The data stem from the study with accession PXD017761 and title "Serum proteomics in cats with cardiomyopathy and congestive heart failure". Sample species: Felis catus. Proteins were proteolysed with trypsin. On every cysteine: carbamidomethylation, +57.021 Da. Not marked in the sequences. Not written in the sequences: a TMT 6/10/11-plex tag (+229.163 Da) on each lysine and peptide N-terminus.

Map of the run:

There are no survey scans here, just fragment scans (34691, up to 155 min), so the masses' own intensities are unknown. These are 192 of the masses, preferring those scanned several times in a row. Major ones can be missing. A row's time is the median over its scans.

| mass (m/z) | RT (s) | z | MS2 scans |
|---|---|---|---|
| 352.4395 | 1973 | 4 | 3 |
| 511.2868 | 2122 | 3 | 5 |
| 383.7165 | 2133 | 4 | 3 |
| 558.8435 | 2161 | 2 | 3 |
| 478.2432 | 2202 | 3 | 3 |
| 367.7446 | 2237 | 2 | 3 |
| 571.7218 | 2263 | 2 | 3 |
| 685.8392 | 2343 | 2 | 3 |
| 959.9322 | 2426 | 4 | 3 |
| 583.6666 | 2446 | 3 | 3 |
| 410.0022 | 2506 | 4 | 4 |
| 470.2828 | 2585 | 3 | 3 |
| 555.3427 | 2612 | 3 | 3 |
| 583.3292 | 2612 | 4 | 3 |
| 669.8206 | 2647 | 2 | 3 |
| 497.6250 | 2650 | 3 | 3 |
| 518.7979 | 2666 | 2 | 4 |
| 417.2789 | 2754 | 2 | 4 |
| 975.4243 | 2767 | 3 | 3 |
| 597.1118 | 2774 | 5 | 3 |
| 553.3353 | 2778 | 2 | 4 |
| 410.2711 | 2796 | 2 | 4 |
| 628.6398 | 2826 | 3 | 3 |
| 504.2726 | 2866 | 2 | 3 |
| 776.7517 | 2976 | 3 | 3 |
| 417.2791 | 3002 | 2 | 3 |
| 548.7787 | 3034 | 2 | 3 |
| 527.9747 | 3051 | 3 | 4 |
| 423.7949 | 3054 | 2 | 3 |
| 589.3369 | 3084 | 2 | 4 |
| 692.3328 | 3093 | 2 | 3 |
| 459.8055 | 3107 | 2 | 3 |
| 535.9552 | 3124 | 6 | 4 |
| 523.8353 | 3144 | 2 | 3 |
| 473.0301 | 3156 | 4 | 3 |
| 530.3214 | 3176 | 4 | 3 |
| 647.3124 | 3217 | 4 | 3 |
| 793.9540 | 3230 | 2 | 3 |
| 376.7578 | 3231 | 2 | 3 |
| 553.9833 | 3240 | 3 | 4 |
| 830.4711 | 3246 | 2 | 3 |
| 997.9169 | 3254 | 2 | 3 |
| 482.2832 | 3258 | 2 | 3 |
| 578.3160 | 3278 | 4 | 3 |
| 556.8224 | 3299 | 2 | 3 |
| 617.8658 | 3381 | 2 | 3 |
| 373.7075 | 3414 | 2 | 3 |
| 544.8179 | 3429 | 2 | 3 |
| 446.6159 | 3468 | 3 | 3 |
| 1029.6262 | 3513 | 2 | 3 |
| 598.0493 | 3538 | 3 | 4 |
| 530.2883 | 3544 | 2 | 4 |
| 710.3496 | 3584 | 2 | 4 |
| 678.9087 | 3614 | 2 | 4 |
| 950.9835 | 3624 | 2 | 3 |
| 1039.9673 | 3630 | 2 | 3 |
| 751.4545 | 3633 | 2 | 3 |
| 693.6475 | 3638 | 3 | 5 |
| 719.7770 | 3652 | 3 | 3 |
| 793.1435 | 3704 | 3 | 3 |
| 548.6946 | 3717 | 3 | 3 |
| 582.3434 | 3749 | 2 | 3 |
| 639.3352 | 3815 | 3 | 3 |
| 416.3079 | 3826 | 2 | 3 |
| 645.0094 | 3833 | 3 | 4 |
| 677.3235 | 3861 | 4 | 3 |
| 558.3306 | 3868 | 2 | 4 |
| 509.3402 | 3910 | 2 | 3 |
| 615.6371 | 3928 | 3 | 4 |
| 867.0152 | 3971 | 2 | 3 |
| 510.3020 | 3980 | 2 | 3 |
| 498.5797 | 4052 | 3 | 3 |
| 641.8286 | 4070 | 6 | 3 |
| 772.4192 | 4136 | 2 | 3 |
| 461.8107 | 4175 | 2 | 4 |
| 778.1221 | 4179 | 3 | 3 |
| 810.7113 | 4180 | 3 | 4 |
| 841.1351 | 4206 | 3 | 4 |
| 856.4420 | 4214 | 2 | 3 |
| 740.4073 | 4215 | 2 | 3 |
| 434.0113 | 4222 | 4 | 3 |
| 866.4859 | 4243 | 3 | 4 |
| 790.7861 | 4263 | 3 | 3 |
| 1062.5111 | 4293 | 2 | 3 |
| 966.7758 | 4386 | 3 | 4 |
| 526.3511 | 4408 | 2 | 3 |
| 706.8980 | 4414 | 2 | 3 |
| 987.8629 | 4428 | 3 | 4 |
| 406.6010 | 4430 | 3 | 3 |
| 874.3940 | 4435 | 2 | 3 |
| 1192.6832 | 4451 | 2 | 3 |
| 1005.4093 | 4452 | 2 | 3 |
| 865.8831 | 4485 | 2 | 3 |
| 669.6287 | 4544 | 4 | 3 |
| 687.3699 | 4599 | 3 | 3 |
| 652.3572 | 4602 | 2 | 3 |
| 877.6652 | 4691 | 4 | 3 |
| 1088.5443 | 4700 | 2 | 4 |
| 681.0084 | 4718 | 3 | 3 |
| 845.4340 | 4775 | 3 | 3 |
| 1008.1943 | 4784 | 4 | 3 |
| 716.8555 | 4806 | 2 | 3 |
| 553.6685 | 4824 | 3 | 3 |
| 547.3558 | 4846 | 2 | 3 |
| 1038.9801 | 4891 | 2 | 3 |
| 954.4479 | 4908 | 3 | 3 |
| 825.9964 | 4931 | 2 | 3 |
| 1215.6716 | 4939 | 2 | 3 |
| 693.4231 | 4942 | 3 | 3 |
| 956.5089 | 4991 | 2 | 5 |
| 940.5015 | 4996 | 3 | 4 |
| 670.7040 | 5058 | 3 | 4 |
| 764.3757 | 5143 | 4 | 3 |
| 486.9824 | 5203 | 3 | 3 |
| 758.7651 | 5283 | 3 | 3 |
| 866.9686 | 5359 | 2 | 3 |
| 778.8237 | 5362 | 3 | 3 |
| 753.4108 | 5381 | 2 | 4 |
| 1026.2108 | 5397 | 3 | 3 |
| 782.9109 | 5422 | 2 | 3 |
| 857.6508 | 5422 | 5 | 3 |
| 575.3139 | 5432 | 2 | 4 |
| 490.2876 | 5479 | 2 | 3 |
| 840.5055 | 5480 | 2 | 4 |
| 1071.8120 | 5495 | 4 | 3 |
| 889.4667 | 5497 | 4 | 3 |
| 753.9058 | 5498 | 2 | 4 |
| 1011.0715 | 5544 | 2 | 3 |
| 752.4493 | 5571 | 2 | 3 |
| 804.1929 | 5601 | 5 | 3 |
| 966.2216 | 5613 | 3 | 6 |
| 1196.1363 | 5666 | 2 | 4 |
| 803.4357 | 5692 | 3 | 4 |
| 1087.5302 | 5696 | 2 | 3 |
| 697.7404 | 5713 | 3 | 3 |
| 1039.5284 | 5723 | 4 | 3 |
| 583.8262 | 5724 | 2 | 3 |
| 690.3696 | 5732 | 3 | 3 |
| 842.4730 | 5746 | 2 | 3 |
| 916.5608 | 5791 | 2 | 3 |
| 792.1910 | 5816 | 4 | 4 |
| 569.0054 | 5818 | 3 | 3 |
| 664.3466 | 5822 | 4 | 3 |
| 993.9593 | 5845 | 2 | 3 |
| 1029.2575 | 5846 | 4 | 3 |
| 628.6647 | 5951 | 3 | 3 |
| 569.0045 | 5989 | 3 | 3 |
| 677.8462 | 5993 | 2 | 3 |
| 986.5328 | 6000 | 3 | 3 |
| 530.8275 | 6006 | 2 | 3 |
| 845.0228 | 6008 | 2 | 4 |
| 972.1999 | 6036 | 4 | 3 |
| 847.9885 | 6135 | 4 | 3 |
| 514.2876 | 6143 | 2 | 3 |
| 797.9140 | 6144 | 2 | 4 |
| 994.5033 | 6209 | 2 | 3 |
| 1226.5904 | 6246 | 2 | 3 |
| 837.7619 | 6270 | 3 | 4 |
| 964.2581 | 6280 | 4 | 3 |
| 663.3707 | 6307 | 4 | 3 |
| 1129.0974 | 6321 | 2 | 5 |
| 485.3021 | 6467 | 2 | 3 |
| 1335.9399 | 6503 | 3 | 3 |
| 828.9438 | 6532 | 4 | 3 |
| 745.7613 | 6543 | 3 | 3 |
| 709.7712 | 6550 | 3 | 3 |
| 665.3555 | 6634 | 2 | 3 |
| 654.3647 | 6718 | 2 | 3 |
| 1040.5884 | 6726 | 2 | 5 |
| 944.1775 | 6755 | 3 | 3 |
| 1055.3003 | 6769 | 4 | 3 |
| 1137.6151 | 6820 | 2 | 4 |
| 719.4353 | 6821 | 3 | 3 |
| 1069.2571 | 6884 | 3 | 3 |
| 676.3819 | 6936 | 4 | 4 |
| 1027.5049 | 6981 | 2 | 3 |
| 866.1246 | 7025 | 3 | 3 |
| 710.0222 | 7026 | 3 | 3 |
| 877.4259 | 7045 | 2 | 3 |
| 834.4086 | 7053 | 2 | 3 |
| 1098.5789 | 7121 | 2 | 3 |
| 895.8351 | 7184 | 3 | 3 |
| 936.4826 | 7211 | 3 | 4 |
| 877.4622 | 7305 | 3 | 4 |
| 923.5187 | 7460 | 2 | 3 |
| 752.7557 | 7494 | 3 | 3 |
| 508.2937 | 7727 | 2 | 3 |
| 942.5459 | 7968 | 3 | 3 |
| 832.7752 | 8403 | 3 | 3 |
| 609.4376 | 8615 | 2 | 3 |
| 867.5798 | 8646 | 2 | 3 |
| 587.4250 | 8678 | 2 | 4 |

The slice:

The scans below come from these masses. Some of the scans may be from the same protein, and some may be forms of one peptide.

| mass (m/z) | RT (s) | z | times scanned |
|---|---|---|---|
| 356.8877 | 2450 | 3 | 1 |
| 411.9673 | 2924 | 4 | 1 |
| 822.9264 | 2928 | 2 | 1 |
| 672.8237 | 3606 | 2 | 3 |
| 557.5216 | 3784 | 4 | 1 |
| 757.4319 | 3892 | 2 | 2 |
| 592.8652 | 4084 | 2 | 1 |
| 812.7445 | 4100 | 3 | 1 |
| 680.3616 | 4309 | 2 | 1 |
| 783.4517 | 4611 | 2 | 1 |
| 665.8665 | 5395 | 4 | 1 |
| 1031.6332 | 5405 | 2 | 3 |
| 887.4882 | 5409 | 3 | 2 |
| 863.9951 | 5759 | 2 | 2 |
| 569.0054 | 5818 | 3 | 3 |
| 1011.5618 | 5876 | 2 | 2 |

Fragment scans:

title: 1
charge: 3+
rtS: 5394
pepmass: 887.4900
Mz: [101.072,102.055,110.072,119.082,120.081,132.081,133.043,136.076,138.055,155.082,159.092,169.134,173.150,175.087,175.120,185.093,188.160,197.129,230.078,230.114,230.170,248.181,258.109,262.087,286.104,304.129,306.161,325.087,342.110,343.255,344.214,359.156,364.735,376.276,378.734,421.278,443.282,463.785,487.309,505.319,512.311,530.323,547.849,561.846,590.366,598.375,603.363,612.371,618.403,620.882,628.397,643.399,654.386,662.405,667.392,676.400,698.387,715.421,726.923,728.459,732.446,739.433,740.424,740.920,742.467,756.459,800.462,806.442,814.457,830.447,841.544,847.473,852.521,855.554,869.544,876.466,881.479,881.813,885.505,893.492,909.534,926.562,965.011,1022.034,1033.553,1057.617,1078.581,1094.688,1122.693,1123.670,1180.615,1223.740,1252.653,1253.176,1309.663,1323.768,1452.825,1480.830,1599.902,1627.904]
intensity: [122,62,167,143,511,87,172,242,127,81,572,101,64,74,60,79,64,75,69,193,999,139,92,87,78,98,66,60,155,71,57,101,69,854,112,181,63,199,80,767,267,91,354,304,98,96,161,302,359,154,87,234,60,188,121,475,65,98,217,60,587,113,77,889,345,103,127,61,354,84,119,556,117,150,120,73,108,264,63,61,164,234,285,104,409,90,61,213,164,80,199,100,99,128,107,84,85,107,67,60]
Best match: LREQIGPVTQEFWDNLEK, confident
Protein: Apolipoprotein A-I (APOA1, A0ABI7YH13)
Fragment annotation:
- 230.170: whole tag
- 740.920: b11^2
- 376.276: y1
- 505.319: y2
- 732.446: y4
- 159.092: immonium W
- 847.473: y5
- 120.081: immonium F
- 676.400: b10^2
- 1033.553: y6
- 618.403: y3
- 814.457: b12^2
- 561.846: b8^2
- 612.371: b9^2
- 965.011: b14^2
- 512.311: b7^2
- 881.813: precursor-NH3^3
- 926.562: b6
- 1094.688: a8
- 463.785: b6^2
- 1180.615: y7
- 230.114: internal-TQ
- 909.534: b6-NH3
- 1122.693: b8
- 603.363: b9-H2O^2
- 101.072: immonium Q
- 667.392: b10-H2O^2
- 869.544: b5
- 841.544: a5
- 852.521: b5-NH3
- 739.433: b4-NH3
- 378.734: b4^2
- 881.479: precursor-H2O^3
- 1480.830: b11
- 1309.663: y8
- 1022.034: b15^2
- 756.459: b4
- 169.134: internal-PV-CO
- 359.156: internal-TQE
- 1223.740: b9
- 715.421: y4-NH3
- 258.109: internal-EQ
- 628.397: b3
- 830.447: y5-NH3
- 155.082: internal-GP
- 487.309: y2-H2O
- 197.129: internal-PV
- 343.255: b1
- 230.078: internal-DN
- 1599.902: a12
- 102.055: immonium E
- 1078.581: b16^2
- 728.459: a4
- 1627.904: b12

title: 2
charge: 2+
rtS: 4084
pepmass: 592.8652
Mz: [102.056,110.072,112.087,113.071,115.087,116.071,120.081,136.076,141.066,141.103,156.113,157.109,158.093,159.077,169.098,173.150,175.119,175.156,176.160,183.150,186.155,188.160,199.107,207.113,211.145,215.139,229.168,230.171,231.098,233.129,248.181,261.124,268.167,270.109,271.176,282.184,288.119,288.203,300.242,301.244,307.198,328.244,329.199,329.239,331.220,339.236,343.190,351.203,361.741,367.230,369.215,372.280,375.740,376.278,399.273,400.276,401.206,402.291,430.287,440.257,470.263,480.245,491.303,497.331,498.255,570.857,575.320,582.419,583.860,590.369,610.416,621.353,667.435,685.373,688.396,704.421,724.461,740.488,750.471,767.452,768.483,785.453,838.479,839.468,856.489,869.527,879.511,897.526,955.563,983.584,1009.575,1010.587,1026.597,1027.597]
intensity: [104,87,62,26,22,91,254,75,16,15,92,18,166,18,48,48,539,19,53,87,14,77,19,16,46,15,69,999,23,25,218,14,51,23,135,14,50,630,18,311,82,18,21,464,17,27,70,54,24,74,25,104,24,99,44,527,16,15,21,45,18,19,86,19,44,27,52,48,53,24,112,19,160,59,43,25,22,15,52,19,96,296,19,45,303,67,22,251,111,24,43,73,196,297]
Best match: VAPLGTELR, confident
Protein: Apolipoprotein A-I (APOA1, A0ABI7YH13)
Fragment annotation:
- 230.171: whole tag
- 288.203: y2
- 175.119: y1
- 400.276: b2
- 329.239: b1
- 301.244: a1
- 856.489: y8
- 785.453: y7
- 897.526: b7
- 158.093: y1-NH3
- 667.435: b5
- 271.176: y2-NH3
- 610.416: b4
- 102.056: immonium E
- 372.280: a2
- 768.483: b6
- 183.150: internal-PL-CO
- 869.527: a7
- 112.087: immonium R-NH3
- 583.860: precursor-H2O^2
- 750.471: b6-H2O
- 575.320: y5
- 268.167: internal-PLG
- 288.119: internal-GTE
- 169.098: internal-AP
- 582.419: a4
- 211.145: internal-PL
- 839.468: y8-NH3
- 498.255: internal-PLGTE
- 688.396: y6
- 369.215: internal-PLGT
- 270.109: internal-GTE-H2O
- 231.098: internal-TE
- 879.511: b7-H2O
- 838.479: y8-H2O
- 497.331: b3
- 157.109: y1-H2O
- 159.077: internal-GT
- 401.206: internal-LGTE
- 141.066: internal-GT-H2O
- 141.103: internal-AP-CO
- 740.488: a6
- 282.184: internal-APL

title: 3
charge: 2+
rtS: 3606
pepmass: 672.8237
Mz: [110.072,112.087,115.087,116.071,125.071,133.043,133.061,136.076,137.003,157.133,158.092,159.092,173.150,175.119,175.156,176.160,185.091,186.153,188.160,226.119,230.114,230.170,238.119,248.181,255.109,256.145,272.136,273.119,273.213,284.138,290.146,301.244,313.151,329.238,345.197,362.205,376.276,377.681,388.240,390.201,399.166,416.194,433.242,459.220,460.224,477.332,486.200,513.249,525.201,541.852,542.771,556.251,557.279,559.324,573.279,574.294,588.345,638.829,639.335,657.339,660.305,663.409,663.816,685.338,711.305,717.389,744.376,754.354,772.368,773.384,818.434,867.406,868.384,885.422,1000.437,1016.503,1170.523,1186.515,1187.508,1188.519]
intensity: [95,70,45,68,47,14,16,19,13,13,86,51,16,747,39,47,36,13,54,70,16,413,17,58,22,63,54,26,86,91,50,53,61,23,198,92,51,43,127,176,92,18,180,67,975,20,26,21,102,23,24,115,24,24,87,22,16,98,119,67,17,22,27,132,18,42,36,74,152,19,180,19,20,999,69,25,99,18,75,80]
Best match: DDPQSPWDR, confident
Protein: Apolipoprotein A-I (APOA1, A0ABI7YH13)
Fragment annotation:
- 885.422: y7
- 460.224: b2
- 175.119: y1
- 230.170: whole tag
- 345.197: b1
- 772.368: b5
- 685.338: b4
- 556.251: y4-NH3
- 1170.523: b8
- 399.166: internal-PWD
- 284.138: internal-PW
- 573.279: y4
- 158.092: y1-NH3
- 754.354: b5-H2O
- 112.087: immonium R-NH3
- 226.119: internal-PQ
- 657.339: a4
- 256.145: internal-PW-CO
- 313.151: internal-PQS
- 272.136: y2-H2O
- 159.092: immonium W
- 290.146: y2
- 185.091: internal-SP
- 744.376: a5
- 663.816: precursor-H2O^2
- 273.119: y2-NH3
- 486.200: internal-SPWD
- 557.279: b3
- 867.406: y7-H2O
- 711.305: internal-PQSPWD
- 660.305: y5

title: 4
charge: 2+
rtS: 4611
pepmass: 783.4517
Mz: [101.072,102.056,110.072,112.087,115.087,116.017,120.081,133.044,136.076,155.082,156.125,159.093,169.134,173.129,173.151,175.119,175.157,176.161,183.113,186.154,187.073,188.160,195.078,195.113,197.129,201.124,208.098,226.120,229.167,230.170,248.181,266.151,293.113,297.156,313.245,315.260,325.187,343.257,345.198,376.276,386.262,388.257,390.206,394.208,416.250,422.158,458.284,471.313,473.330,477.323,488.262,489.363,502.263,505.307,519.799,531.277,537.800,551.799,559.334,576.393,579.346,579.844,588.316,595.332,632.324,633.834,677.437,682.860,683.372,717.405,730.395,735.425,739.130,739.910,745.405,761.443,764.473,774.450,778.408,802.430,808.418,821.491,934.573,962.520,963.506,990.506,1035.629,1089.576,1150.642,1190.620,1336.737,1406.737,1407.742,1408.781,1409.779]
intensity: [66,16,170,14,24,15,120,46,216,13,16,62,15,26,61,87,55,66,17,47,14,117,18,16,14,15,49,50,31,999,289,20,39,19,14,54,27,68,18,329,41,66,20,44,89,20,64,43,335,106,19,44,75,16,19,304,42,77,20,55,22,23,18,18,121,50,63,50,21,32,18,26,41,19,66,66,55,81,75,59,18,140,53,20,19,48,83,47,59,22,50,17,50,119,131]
Best match: WDTLGSTVTK, confident
Protein: Apolipoprotein A-I (APOA1, A0ABI7YH13)
Fragment annotation:
- 230.170: whole tag
- 376.276: y1
- 531.277: b2
- 821.491: y6
- 632.324: b3
- 477.323: y2
- 416.250: b1
- 1035.629: y8
- 774.450: precursor-H2O^2
- 745.405: b4
- 388.257: a1
- 677.437: y4
- 159.093: immonium W
- 1150.642: y9
- 802.430: b5
- 576.393: y3
- 764.473: y5
- 934.573: y7
- 990.506: b7
- 1089.576: b8
- 1190.620: b9
- 962.520: a7

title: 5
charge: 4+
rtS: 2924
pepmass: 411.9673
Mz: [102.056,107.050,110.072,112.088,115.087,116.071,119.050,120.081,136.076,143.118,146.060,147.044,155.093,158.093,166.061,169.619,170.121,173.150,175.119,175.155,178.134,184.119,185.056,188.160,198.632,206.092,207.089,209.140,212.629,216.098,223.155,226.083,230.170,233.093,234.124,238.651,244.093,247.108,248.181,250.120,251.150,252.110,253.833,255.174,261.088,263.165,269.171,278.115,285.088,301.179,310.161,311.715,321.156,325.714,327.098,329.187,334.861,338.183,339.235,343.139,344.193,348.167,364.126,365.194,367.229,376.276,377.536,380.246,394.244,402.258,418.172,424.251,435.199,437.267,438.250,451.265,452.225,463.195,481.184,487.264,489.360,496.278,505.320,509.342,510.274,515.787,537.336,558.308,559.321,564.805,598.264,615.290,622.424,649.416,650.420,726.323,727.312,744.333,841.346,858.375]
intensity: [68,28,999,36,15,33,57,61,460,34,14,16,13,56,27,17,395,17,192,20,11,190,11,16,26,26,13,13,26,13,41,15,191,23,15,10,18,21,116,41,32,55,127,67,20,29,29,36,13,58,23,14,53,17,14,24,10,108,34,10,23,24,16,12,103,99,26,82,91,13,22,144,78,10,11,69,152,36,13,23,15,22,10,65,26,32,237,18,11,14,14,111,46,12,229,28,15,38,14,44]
Best match: HGLLHNEYNYR, confident
Protein: Sushi domain-containing protein (A0ABI7ZLC8)
Fragment annotation:
- 110.072: immonium H
- 136.076: immonium Y
- 537.336: b3
- 650.420: b4
- 175.119: y1
- 230.170: whole tag
- 184.119: b1^2
- 452.225: y3
- 424.251: b2
- 615.290: y4
- 338.183: y2
- 367.229: b1
- 394.244: b5^2
- 435.199: y3-NH3
- 451.265: b6^2
- 102.056: immonium E
- 509.342: a3
- 301.179: b6^3
- 158.093: y1-NH3
- 252.110: internal-HN
- 321.156: y2-NH3
- 622.424: a4
- 858.375: y6
- 250.120: internal-YN-CO
- 223.155: internal-LH-CO
- 744.333: y5
- 278.115: internal-YN
- 112.088: immonium R-NH3
- 339.235: a1
- 515.787: b7^2
- 251.150: internal-LH
- 263.165: b5^3
- 269.171: b3^2
- 726.323: y5-H2O
- 212.629: b2^2
- 344.193: b7^3
- 244.093: internal-NE
- 325.714: b4^2
- 727.312: y5-NH3
- 226.083: internal-NE-H2O
- 841.346: y6-NH3
- 598.264: y4-NH3
- 216.098: internal-NE-CO
- 365.194: internal-LHN

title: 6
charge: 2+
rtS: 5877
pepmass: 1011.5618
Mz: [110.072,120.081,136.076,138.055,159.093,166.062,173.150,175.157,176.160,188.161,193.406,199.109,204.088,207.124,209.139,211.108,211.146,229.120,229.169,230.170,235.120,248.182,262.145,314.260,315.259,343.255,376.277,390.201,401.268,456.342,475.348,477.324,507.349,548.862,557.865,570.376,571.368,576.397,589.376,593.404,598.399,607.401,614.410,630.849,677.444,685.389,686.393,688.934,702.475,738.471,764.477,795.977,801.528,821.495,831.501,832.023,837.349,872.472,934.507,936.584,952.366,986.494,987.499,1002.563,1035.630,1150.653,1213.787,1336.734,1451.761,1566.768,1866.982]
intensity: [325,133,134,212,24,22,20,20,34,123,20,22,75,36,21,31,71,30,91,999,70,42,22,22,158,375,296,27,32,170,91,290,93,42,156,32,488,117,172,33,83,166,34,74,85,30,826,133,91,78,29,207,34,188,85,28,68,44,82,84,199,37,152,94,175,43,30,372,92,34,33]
Compared with scan 4, the neutral mass is about 456.22 Da heavier. Recurring here: that scan's y1, y2, y3, y4, y5, y6, y8 and y9. Moved by the same mass: scan 4's b1 to 872.472 (b5 here), b2 to 987.499 (b6 here).
Best match: LLDN[+0.9840]WDTLGSTVTK, confident
Protein: Apolipoprotein A-I (APOA1, A0ABI7YH13)
Fragment annotation:
- 230.170: whole tag
- 686.393: b4
- 571.368: b3
- 343.255: b1
- 1336.734: y10
- 376.277: y1
- 477.324: y2
- 821.495: y6
- 1035.630: y8
- 456.342: b2
- 315.259: a1
- 987.499: b6
- 576.397: y3
- 1002.563: precursor-H2O^2
- 1451.761: y11
- 677.444: y4
- 872.472: b5
- 1150.653: y9
- 229.120: internal-LD
- 764.477: y5
- 159.093: immonium W

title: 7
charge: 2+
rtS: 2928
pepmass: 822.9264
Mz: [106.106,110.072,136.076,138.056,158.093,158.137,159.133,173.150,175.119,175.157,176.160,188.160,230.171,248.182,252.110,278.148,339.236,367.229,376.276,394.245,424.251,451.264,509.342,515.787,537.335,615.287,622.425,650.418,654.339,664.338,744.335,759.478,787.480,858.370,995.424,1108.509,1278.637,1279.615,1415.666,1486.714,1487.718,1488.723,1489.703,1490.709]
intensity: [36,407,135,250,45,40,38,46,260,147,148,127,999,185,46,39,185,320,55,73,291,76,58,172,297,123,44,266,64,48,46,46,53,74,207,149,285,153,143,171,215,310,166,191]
The same neutral mass as scan 5, in a different charge state and at about the same time. Shared peaks include scan 5's b4, b5^2, b6^2, b7^2, y1, y4, y5 and y6.
Best match: HGLLHNEYNYR, confident
Protein: Sushi domain-containing protein (A0ABI7ZLC8)
Fragment annotation:
- 230.171: whole tag
- 110.072: immonium H
- 367.229: b1
- 537.335: b3
- 424.251: b2
- 1278.637: y10
- 650.418: b4
- 175.119: y1
- 995.424: y7
- 339.236: a1
- 515.787: b7^2
- 1108.509: y8
- 136.076: immonium Y
- 615.287: y4
- 451.264: b6^2
- 858.370: y6
- 394.245: b5^2
- 654.339: b9^2
- 509.342: a3
- 787.480: b5
- 744.335: y5
- 759.478: a5
- 252.110: internal-HN
- 158.093: y1-NH3
- 622.425: a4

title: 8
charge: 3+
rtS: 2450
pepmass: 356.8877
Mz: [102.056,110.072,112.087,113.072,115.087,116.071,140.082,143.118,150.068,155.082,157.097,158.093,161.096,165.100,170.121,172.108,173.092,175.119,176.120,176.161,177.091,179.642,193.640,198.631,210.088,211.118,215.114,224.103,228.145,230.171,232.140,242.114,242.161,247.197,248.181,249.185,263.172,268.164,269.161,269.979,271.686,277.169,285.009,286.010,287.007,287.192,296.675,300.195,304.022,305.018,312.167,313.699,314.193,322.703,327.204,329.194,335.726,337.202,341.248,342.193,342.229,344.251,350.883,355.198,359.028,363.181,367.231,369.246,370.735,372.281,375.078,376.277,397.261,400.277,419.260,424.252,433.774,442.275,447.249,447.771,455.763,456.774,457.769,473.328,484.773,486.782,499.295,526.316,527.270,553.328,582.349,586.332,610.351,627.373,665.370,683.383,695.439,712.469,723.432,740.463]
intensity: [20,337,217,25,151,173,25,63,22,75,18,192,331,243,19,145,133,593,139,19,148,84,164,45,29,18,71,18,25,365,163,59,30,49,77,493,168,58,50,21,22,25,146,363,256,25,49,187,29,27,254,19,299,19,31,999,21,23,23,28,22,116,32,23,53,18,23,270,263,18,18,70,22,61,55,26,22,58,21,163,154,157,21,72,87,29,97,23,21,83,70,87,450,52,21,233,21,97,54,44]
Best match: RGSPLPGR, probable
Protein: Grh/CP2 DB domain-containing protein (LOC101100850, A0ABI8AG01)
Fragment annotation:
- 329.194: y3
- 175.119: y1
- 610.351: b4-NH3
- 230.171: whole tag
- 314.193: b4^2
- 370.735: b5^2
- 312.167: y3-NH3
- 165.100: y3^2
- 683.383: y7
- 112.087: immonium R-NH3
- 158.093: y1-NH3
- 193.640: b1^2
- 447.771: b7^2
- 232.140: y2
- 176.120: y1 M+1
- 712.469: a5
- 215.114: y2-NH3
- 242.114: internal-GSP
- 268.164: internal-LPG
- 442.275: y4
- 419.260: b6^2
- 723.432: b5-NH3
- 627.373: b4
- 740.463: b5
- 350.883: precursor-H2O^3
- 342.193: y7^2
- 355.198: internal-GSPL
- 665.370: y7-H2O
- 224.103: internal-GSP-H2O

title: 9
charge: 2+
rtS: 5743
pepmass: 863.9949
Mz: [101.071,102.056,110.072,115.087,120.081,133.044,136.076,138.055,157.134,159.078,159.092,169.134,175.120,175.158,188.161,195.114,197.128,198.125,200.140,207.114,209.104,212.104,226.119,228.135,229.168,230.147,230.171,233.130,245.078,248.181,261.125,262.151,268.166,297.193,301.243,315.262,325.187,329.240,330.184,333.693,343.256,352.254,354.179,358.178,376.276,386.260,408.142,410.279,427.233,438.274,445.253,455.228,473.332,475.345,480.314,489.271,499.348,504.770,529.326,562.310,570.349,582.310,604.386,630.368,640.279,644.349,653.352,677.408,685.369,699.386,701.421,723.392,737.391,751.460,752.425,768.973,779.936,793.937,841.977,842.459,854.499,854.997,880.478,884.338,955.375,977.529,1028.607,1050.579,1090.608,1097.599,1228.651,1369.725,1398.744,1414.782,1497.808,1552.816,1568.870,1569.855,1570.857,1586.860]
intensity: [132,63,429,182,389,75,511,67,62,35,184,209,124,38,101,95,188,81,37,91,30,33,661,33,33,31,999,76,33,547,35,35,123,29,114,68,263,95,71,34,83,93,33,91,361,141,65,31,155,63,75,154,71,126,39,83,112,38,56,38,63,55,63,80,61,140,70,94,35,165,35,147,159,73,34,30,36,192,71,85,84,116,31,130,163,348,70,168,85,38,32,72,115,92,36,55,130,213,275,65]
Best match: VGLMAIVDEATK + a sodium ion in place of a proton (+21.982 Da) (site open), possible
Protein: Apolipoprotein A-I (APOA1, A0ABI7YH13), if the peptide is right
Fragment annotation:
- 230.171: whole tag
- 376.276: y1
- 1050.579: b8
- 386.260: b2
- 854.997: precursor-H2O^2
- 1398.744: y11
- 301.243: a1
- 499.348: b3
- 329.240: b1
- 677.408: y4
- 102.056: immonium E
- 1097.599: y8
- 701.421: b5
- 1228.651: y9

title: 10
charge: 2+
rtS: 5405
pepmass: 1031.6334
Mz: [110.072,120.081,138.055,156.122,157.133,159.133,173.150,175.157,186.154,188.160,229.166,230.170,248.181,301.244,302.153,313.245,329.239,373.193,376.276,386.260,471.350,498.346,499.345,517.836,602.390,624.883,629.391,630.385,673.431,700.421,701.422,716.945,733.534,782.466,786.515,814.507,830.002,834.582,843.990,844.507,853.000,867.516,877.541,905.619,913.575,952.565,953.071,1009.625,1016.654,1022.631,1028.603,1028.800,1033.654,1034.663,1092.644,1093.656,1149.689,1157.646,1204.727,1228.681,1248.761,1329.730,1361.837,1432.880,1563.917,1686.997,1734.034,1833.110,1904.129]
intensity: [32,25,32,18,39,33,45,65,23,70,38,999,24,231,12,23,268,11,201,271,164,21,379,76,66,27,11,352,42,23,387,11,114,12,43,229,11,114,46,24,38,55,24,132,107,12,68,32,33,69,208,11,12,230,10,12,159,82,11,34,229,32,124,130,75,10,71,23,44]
Best match: VGLMAIVDEATKK, confident
Protein: Apolipoprotein A-I (APOA1, A0ABI7YH13)
Fragment annotation:
- 230.170: whole tag
- 701.422: b5
- 499.345: b3
- 630.385: b4
- 386.260: b2
- 329.239: b1
- 301.244: a1
- 1034.663: y5
- 1248.761: y7
- 814.507: b6
- 1028.603: b8
- 376.276: y1
- 471.350: a3
- 1149.689: y6
- 905.619: y4
- 1432.880: y9
- 1361.837: y8
- 733.534: y2
- 834.582: y3
- 913.575: b7
- 1157.646: b9
- 1563.917: y10
- 1734.034: y12
- 1022.631: precursor-H2O^2
- 602.390: a4
- 867.516: y12^2
- 843.990: b12^2
- 786.515: a6
- 673.431: a5
- 1228.681: b10
- 1016.654: y5-H2O
- 1329.730: b11
- 624.883: y7^2
- 302.153: internal-GLM
- 782.466: y10^2
- 830.002: y11-H2O^2
- 373.193: internal-GLMA
- 716.945: y9^2
- 1686.997: b12

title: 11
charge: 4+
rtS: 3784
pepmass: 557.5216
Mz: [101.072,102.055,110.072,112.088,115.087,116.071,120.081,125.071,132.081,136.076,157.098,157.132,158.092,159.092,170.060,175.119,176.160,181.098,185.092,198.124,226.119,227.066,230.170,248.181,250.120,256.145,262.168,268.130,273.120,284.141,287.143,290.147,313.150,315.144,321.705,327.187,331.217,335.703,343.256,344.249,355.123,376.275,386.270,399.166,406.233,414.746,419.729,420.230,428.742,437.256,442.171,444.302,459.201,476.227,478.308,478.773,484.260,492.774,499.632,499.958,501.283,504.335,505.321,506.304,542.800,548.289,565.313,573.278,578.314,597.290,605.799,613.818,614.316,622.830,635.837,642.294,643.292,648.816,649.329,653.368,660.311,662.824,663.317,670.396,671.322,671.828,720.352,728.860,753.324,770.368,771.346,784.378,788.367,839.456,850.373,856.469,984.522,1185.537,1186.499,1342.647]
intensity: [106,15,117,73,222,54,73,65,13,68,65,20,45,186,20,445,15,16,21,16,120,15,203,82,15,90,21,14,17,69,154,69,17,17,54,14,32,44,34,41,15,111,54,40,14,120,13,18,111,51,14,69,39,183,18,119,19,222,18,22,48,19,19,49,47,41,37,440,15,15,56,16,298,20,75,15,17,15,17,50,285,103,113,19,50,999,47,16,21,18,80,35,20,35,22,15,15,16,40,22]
Against scan 3, this peptide measures about 882.42 Da heavier. The peaks in common include that scan's y1, y2, y4 and y5. Shifted by that mass: that scan's b2 to 1342.647 (b8 here).
Best match: RHFWQQDDPQSPWDR, confident
Protein: Apolipoprotein A-I (APOA1, A0ABI7YH13)
Fragment annotation:
- 671.828: b8^2
- 175.119: y1
- 573.278: y4
- 614.316: b7^2
- 660.311: y5
- 492.774: b5^2
- 230.170: whole tag
- 159.092: immonium W
- 476.227: y3
- 287.143: y4^2
- 226.119: internal-PQ
- 110.072: immonium H
- 663.317: b8-NH3^2
- 428.742: b4^2
- 101.072: immonium Q
- 662.824: b8-H2O^2
- 256.145: internal-PW-CO
- 771.346: y6-NH3
- 112.088: immonium R-NH3
- 120.081: immonium F
- 290.147: y2
- 284.141: internal-PW
- 157.098: internal-SP-CO
- 605.799: b7-NH3^2
- 386.270: b1
- 653.368: b3-NH3
- 506.304: b2-NH3
- 720.352: b9^2
- 158.092: y1-NH3
- 335.703: b3^2
- 548.289: b6-NH3^2
- 399.166: internal-PWD
- 459.201: y3-NH3
- 839.456: b4-NH3
- 784.378: b10^2
- 1342.647: b8
- 262.168: b2^2
- 185.092: internal-SP
- 788.367: y6
- 484.260: b5-NH3^2
- 505.321: b2-H2O
- 670.396: b3
- 420.230: b4-NH3^2
- 273.120: y2-NH3
- 315.144: internal-WQ
- 643.292: y5-NH3
- 313.150: internal-PQS
- 198.124: internal-PQ-CO
- 642.294: y5-H2O
- 984.522: b5
- 856.469: b4
- 327.187: b3-NH3^2

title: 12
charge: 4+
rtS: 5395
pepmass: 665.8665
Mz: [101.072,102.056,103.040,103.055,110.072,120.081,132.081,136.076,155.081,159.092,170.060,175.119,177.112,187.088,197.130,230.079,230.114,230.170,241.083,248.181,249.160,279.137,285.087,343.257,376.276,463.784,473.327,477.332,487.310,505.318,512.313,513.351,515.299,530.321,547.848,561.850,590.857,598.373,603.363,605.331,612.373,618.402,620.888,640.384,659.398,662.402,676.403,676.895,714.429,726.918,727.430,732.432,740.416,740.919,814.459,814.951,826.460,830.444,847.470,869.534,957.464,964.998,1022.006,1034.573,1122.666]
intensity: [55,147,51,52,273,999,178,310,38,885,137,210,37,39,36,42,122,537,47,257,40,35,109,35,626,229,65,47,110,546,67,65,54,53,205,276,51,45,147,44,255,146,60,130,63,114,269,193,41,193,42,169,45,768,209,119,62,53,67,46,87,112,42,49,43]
The same neutral mass as scan 1, at another charge and at about the same time. Recurring here: that scan's b11^2, b12^2, b14^2, y1, y2, y3, y4 and y5.
Best match: LREQIGPVTQEFWDNLEK, confident
Protein: Apolipoprotein A-I (APOA1, A0ABI7YH13)
Fragment annotation:
- 120.081: immonium F
- 159.092: immonium W
- 740.919: b11^2
- 376.276: y1
- 505.318: y2
- 230.170: whole tag
- 561.850: b8^2
- 676.403: b10^2
- 612.373: b9^2
- 463.784: b6^2
- 814.459: b12^2
- 732.432: y4
- 102.056: immonium E
- 603.363: b9-H2O^2
- 618.402: y3
- 230.114: internal-TQ
- 964.998: b14^2
- 487.310: y2-H2O
- 847.470: y5
- 512.313: b7^2
- 101.072: immonium Q
- 830.444: y5-NH3
- 869.534: b5
- 1122.666: b8
- 714.429: y4-H2O
- 155.081: internal-GP
- 197.130: internal-PV
- 343.257: b1

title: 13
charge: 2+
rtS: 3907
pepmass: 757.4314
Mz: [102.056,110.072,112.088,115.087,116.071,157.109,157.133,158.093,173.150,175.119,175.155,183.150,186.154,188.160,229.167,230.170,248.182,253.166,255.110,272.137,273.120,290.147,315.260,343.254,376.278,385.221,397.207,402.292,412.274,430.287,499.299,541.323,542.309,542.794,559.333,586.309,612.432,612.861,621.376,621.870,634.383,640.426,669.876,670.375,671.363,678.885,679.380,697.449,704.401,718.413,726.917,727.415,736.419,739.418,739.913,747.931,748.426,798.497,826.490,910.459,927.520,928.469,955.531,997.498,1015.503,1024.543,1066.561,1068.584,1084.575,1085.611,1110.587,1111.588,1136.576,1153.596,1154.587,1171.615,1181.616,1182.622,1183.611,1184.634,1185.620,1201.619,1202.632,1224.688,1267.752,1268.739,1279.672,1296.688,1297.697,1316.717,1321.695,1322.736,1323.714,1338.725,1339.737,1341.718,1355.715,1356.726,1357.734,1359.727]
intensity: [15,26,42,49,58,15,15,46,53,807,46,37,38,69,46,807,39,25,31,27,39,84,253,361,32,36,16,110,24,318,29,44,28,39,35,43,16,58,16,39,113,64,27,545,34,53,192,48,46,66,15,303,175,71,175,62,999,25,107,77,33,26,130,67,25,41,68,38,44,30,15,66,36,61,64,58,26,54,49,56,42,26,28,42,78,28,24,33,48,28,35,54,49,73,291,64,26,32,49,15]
Best match: LSPLGEELRDR, confident
Protein: Apolipoprotein A-I (APOA1, A0ABI7YH13)
Fragment annotation:
- 748.426: precursor-H2O^2
- 175.119: y1
- 230.170: whole tag
- 670.375: b10^2
- 343.254: b1
- 430.287: b2
- 1339.737: b10
- 315.260: a1
- 955.531: b7
- 402.292: a2
- 826.490: b6
- 290.147: y2
- 1066.561: y9-H2O
- 1154.587: y10-NH3
- 640.426: b4
- 1153.596: y10-H2O
- 1171.615: y10
- 612.861: b9^2
- 697.449: b5
- 158.093: y1-NH3
- 541.323: y4-H2O
- 1084.575: y9
- 586.309: y10^2
- 112.088: immonium R-NH3
- 273.120: y2-NH3
- 542.794: y9^2
- 385.221: internal-LRD
- 559.333: y4
- 542.309: y4-NH3
- 272.137: y2-H2O
- 798.497: a6
- 412.274: b2-H2O
- 397.207: internal-PLGE
- 612.432: a4
- 102.056: immonium E
- 157.109: y1-H2O

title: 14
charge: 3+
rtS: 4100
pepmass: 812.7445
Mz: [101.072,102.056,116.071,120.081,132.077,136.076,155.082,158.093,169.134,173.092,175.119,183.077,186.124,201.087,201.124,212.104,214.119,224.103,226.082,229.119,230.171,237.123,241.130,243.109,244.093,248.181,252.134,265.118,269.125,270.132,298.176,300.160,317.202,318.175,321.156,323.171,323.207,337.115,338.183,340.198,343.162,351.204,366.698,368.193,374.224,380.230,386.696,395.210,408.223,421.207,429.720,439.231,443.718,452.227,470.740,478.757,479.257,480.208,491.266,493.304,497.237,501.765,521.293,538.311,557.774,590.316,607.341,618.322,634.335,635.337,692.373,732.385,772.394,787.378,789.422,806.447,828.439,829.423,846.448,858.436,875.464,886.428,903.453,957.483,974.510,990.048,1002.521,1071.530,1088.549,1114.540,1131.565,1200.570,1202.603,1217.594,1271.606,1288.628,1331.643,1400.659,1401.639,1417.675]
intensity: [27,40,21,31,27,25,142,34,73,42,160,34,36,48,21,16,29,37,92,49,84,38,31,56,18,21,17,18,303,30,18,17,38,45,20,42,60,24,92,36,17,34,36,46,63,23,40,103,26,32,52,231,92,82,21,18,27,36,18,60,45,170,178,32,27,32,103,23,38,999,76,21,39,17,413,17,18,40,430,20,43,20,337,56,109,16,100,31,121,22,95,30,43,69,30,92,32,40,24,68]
Best match: SGGSTTSQSPLLETCVPDRGR selected as M+2, unlikely; alternatively SGGSTTSQ[+0.9840]SPLLETCVPDRGR selected as M+1, unlikely; alternatively GGGSFVERCQELVRSGPESR, unlikely
Protein: Prothrombin (F2, P00735, Bos taurus), a common contaminant, if the peptide is right
Fragment annotation (top candidate):
- 175.119: y1
- 230.171: whole tag
- 374.224: b2
- 1202.603: y10
- 102.056: immonium E
- 317.202: b1
- 158.093: y1-NH3
- 421.207: y7-H2O^2
- 101.072: immonium Q

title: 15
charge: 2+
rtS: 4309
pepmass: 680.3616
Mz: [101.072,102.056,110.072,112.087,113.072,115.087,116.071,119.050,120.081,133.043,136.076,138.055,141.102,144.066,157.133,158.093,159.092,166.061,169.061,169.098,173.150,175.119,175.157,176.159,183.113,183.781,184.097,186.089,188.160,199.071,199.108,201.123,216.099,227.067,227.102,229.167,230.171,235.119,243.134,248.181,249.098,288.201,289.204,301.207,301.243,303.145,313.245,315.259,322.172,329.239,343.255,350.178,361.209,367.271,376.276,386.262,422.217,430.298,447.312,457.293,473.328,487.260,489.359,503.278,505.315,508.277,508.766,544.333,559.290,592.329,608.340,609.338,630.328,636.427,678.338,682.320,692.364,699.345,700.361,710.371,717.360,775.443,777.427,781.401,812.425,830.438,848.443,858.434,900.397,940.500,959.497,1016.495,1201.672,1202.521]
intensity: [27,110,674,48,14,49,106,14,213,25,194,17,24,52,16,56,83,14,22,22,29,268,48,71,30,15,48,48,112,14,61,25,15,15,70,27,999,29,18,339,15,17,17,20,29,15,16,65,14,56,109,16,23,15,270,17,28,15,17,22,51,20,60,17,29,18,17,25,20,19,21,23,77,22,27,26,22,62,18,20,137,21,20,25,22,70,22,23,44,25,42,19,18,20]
Best match: AEEASLEGQVP selected as M+1, likely
Protein: Vitamin K-dependent protein C (PROC, A0ABI7YVW3), if the peptide is right
Fragment annotation:
- 230.171: whole tag
- 717.360: b5
- 102.056: immonium E
- 116.071: y1
- 630.328: b4
- 830.438: b6
- 699.345: b5-H2O
- 959.497: b7
- 101.072: immonium Q
- 812.425: b6-H2O
- 559.290: b3
- 301.207: b1
- 1016.495: b8

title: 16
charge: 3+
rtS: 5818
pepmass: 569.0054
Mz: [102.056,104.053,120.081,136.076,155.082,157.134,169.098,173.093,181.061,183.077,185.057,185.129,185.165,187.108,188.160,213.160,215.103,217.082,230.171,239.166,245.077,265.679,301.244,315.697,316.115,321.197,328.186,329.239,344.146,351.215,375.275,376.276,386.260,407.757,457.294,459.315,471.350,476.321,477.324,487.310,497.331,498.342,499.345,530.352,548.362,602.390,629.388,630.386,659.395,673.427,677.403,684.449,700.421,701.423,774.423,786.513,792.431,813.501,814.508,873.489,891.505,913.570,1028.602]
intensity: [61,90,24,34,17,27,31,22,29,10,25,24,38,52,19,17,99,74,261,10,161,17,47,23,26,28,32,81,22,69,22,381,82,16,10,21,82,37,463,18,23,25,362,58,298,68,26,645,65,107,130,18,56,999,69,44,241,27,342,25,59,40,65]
Relative to scan 10, the neutral mass is about 357.26 Da lighter. Shared peaks include scan 10's b2, b3, b4, b5, b6, b7, b8 and y1. Moved by the same mass: that scan's y3 to 477.324 (y2 here), y4 to 548.362 (y3 here), y5 to 677.403 (y4 here), y6 to 792.431 (y5 here), y7 to 891.505 (y6 here).
Best match: VGLMAIVDEATK, confident
Protein: Apolipoprotein A-I (APOA1, A0ABI7YH13)
Fragment annotation:
- 701.423: b5
- 630.386: b4
- 477.324: y2
- 376.276: y1
- 499.345: b3
- 814.508: b6
- 548.362: y3
- 230.171: whole tag
- 792.431: y5
- 245.077: internal-DE
- 677.403: y4
- 673.427: a5
- 215.103: internal-VD
- 104.053: immonium M
- 471.350: a3
- 386.260: b2
- 329.239: b1
- 217.082: internal-DE-CO
- 774.423: y5-H2O
- 602.390: a4
- 1028.602: b8
- 659.395: y4-H2O
- 102.056: immonium E
- 891.505: y6
- 530.352: y3-H2O
- 187.108: internal-VD-CO
- 301.244: a1
- 786.513: a6
- 913.570: b7
- 185.165: internal-IV-CO
- 328.186: internal-IVD
- 157.134: internal-AI-CO
- 316.115: internal-DEA
- 873.489: y6-H2O
- 185.129: internal-AI
- 173.093: internal-AT
- 344.146: internal-VDE
- 459.315: y2-H2O
- 265.679: y3-H2O^2
- 155.082: internal-AT-H2O
- 213.160: internal-IV
- 239.166: y2^2

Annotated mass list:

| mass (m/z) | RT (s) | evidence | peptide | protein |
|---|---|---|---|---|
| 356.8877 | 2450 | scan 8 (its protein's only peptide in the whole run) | RGSPLPGR | Grh/CP2 DB domain-containing protein (A0ABI8AG01) (rests on one peptide) |
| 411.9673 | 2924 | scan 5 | HGLLHNEYNYR | Sushi domain-containing protein (A0ABI7ZLC8) |
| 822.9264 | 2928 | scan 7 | HGLLHNEYNYR | Sushi domain-containing protein (A0ABI7ZLC8) |
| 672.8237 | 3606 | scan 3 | DDPQSPWDR | APOA1 |
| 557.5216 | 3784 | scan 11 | RHFWQQDDPQSPWDR | APOA1 |
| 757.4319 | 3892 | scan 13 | LSPLGEELRDR | APOA1 |
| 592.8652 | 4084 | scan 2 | VAPLGTELR | APOA1 |
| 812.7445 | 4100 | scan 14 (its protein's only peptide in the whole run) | SGGSTTSQSPLLETCVPDRGR selected as M+2 (only a guess) | F2 of Bos taurus, a contaminant, if the peptide is right (rests on one peptide) |
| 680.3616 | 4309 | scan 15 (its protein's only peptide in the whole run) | AEEASLEGQVP selected as M+1 (uncertain) | PROC, if the peptide is right (rests on one peptide) |
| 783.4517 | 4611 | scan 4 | WDTLGSTVTK | APOA1 |
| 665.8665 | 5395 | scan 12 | LREQIGPVTQEFWDNLEK | APOA1 |
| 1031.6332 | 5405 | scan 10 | VGLMAIVDEATKK | APOA1 |
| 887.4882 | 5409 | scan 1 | LREQIGPVTQEFWDNLEK | APOA1 |
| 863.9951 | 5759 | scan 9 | VGLMAIVDEATK + a sodium ion in place of a proton (+21.982 Da) (site open) (only a guess) | APOA1, if the peptide is right |
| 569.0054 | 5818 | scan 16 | VGLMAIVDEATK | APOA1 |
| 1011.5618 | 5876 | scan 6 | LLDN[+0.9840]WDTLGSTVTK | APOA1 |

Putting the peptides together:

- Scans 1, 2, 3, 4, 6, 10, 11, 12, 13 and 16: 9 peptides of Apolipoprotein A-I (APOA1, A0ABI7YH13). These scans cover residues 69-83, 119-150, 192-200, 214-224 and 300-312 of its 316 residues. Scan 9 may belong here too.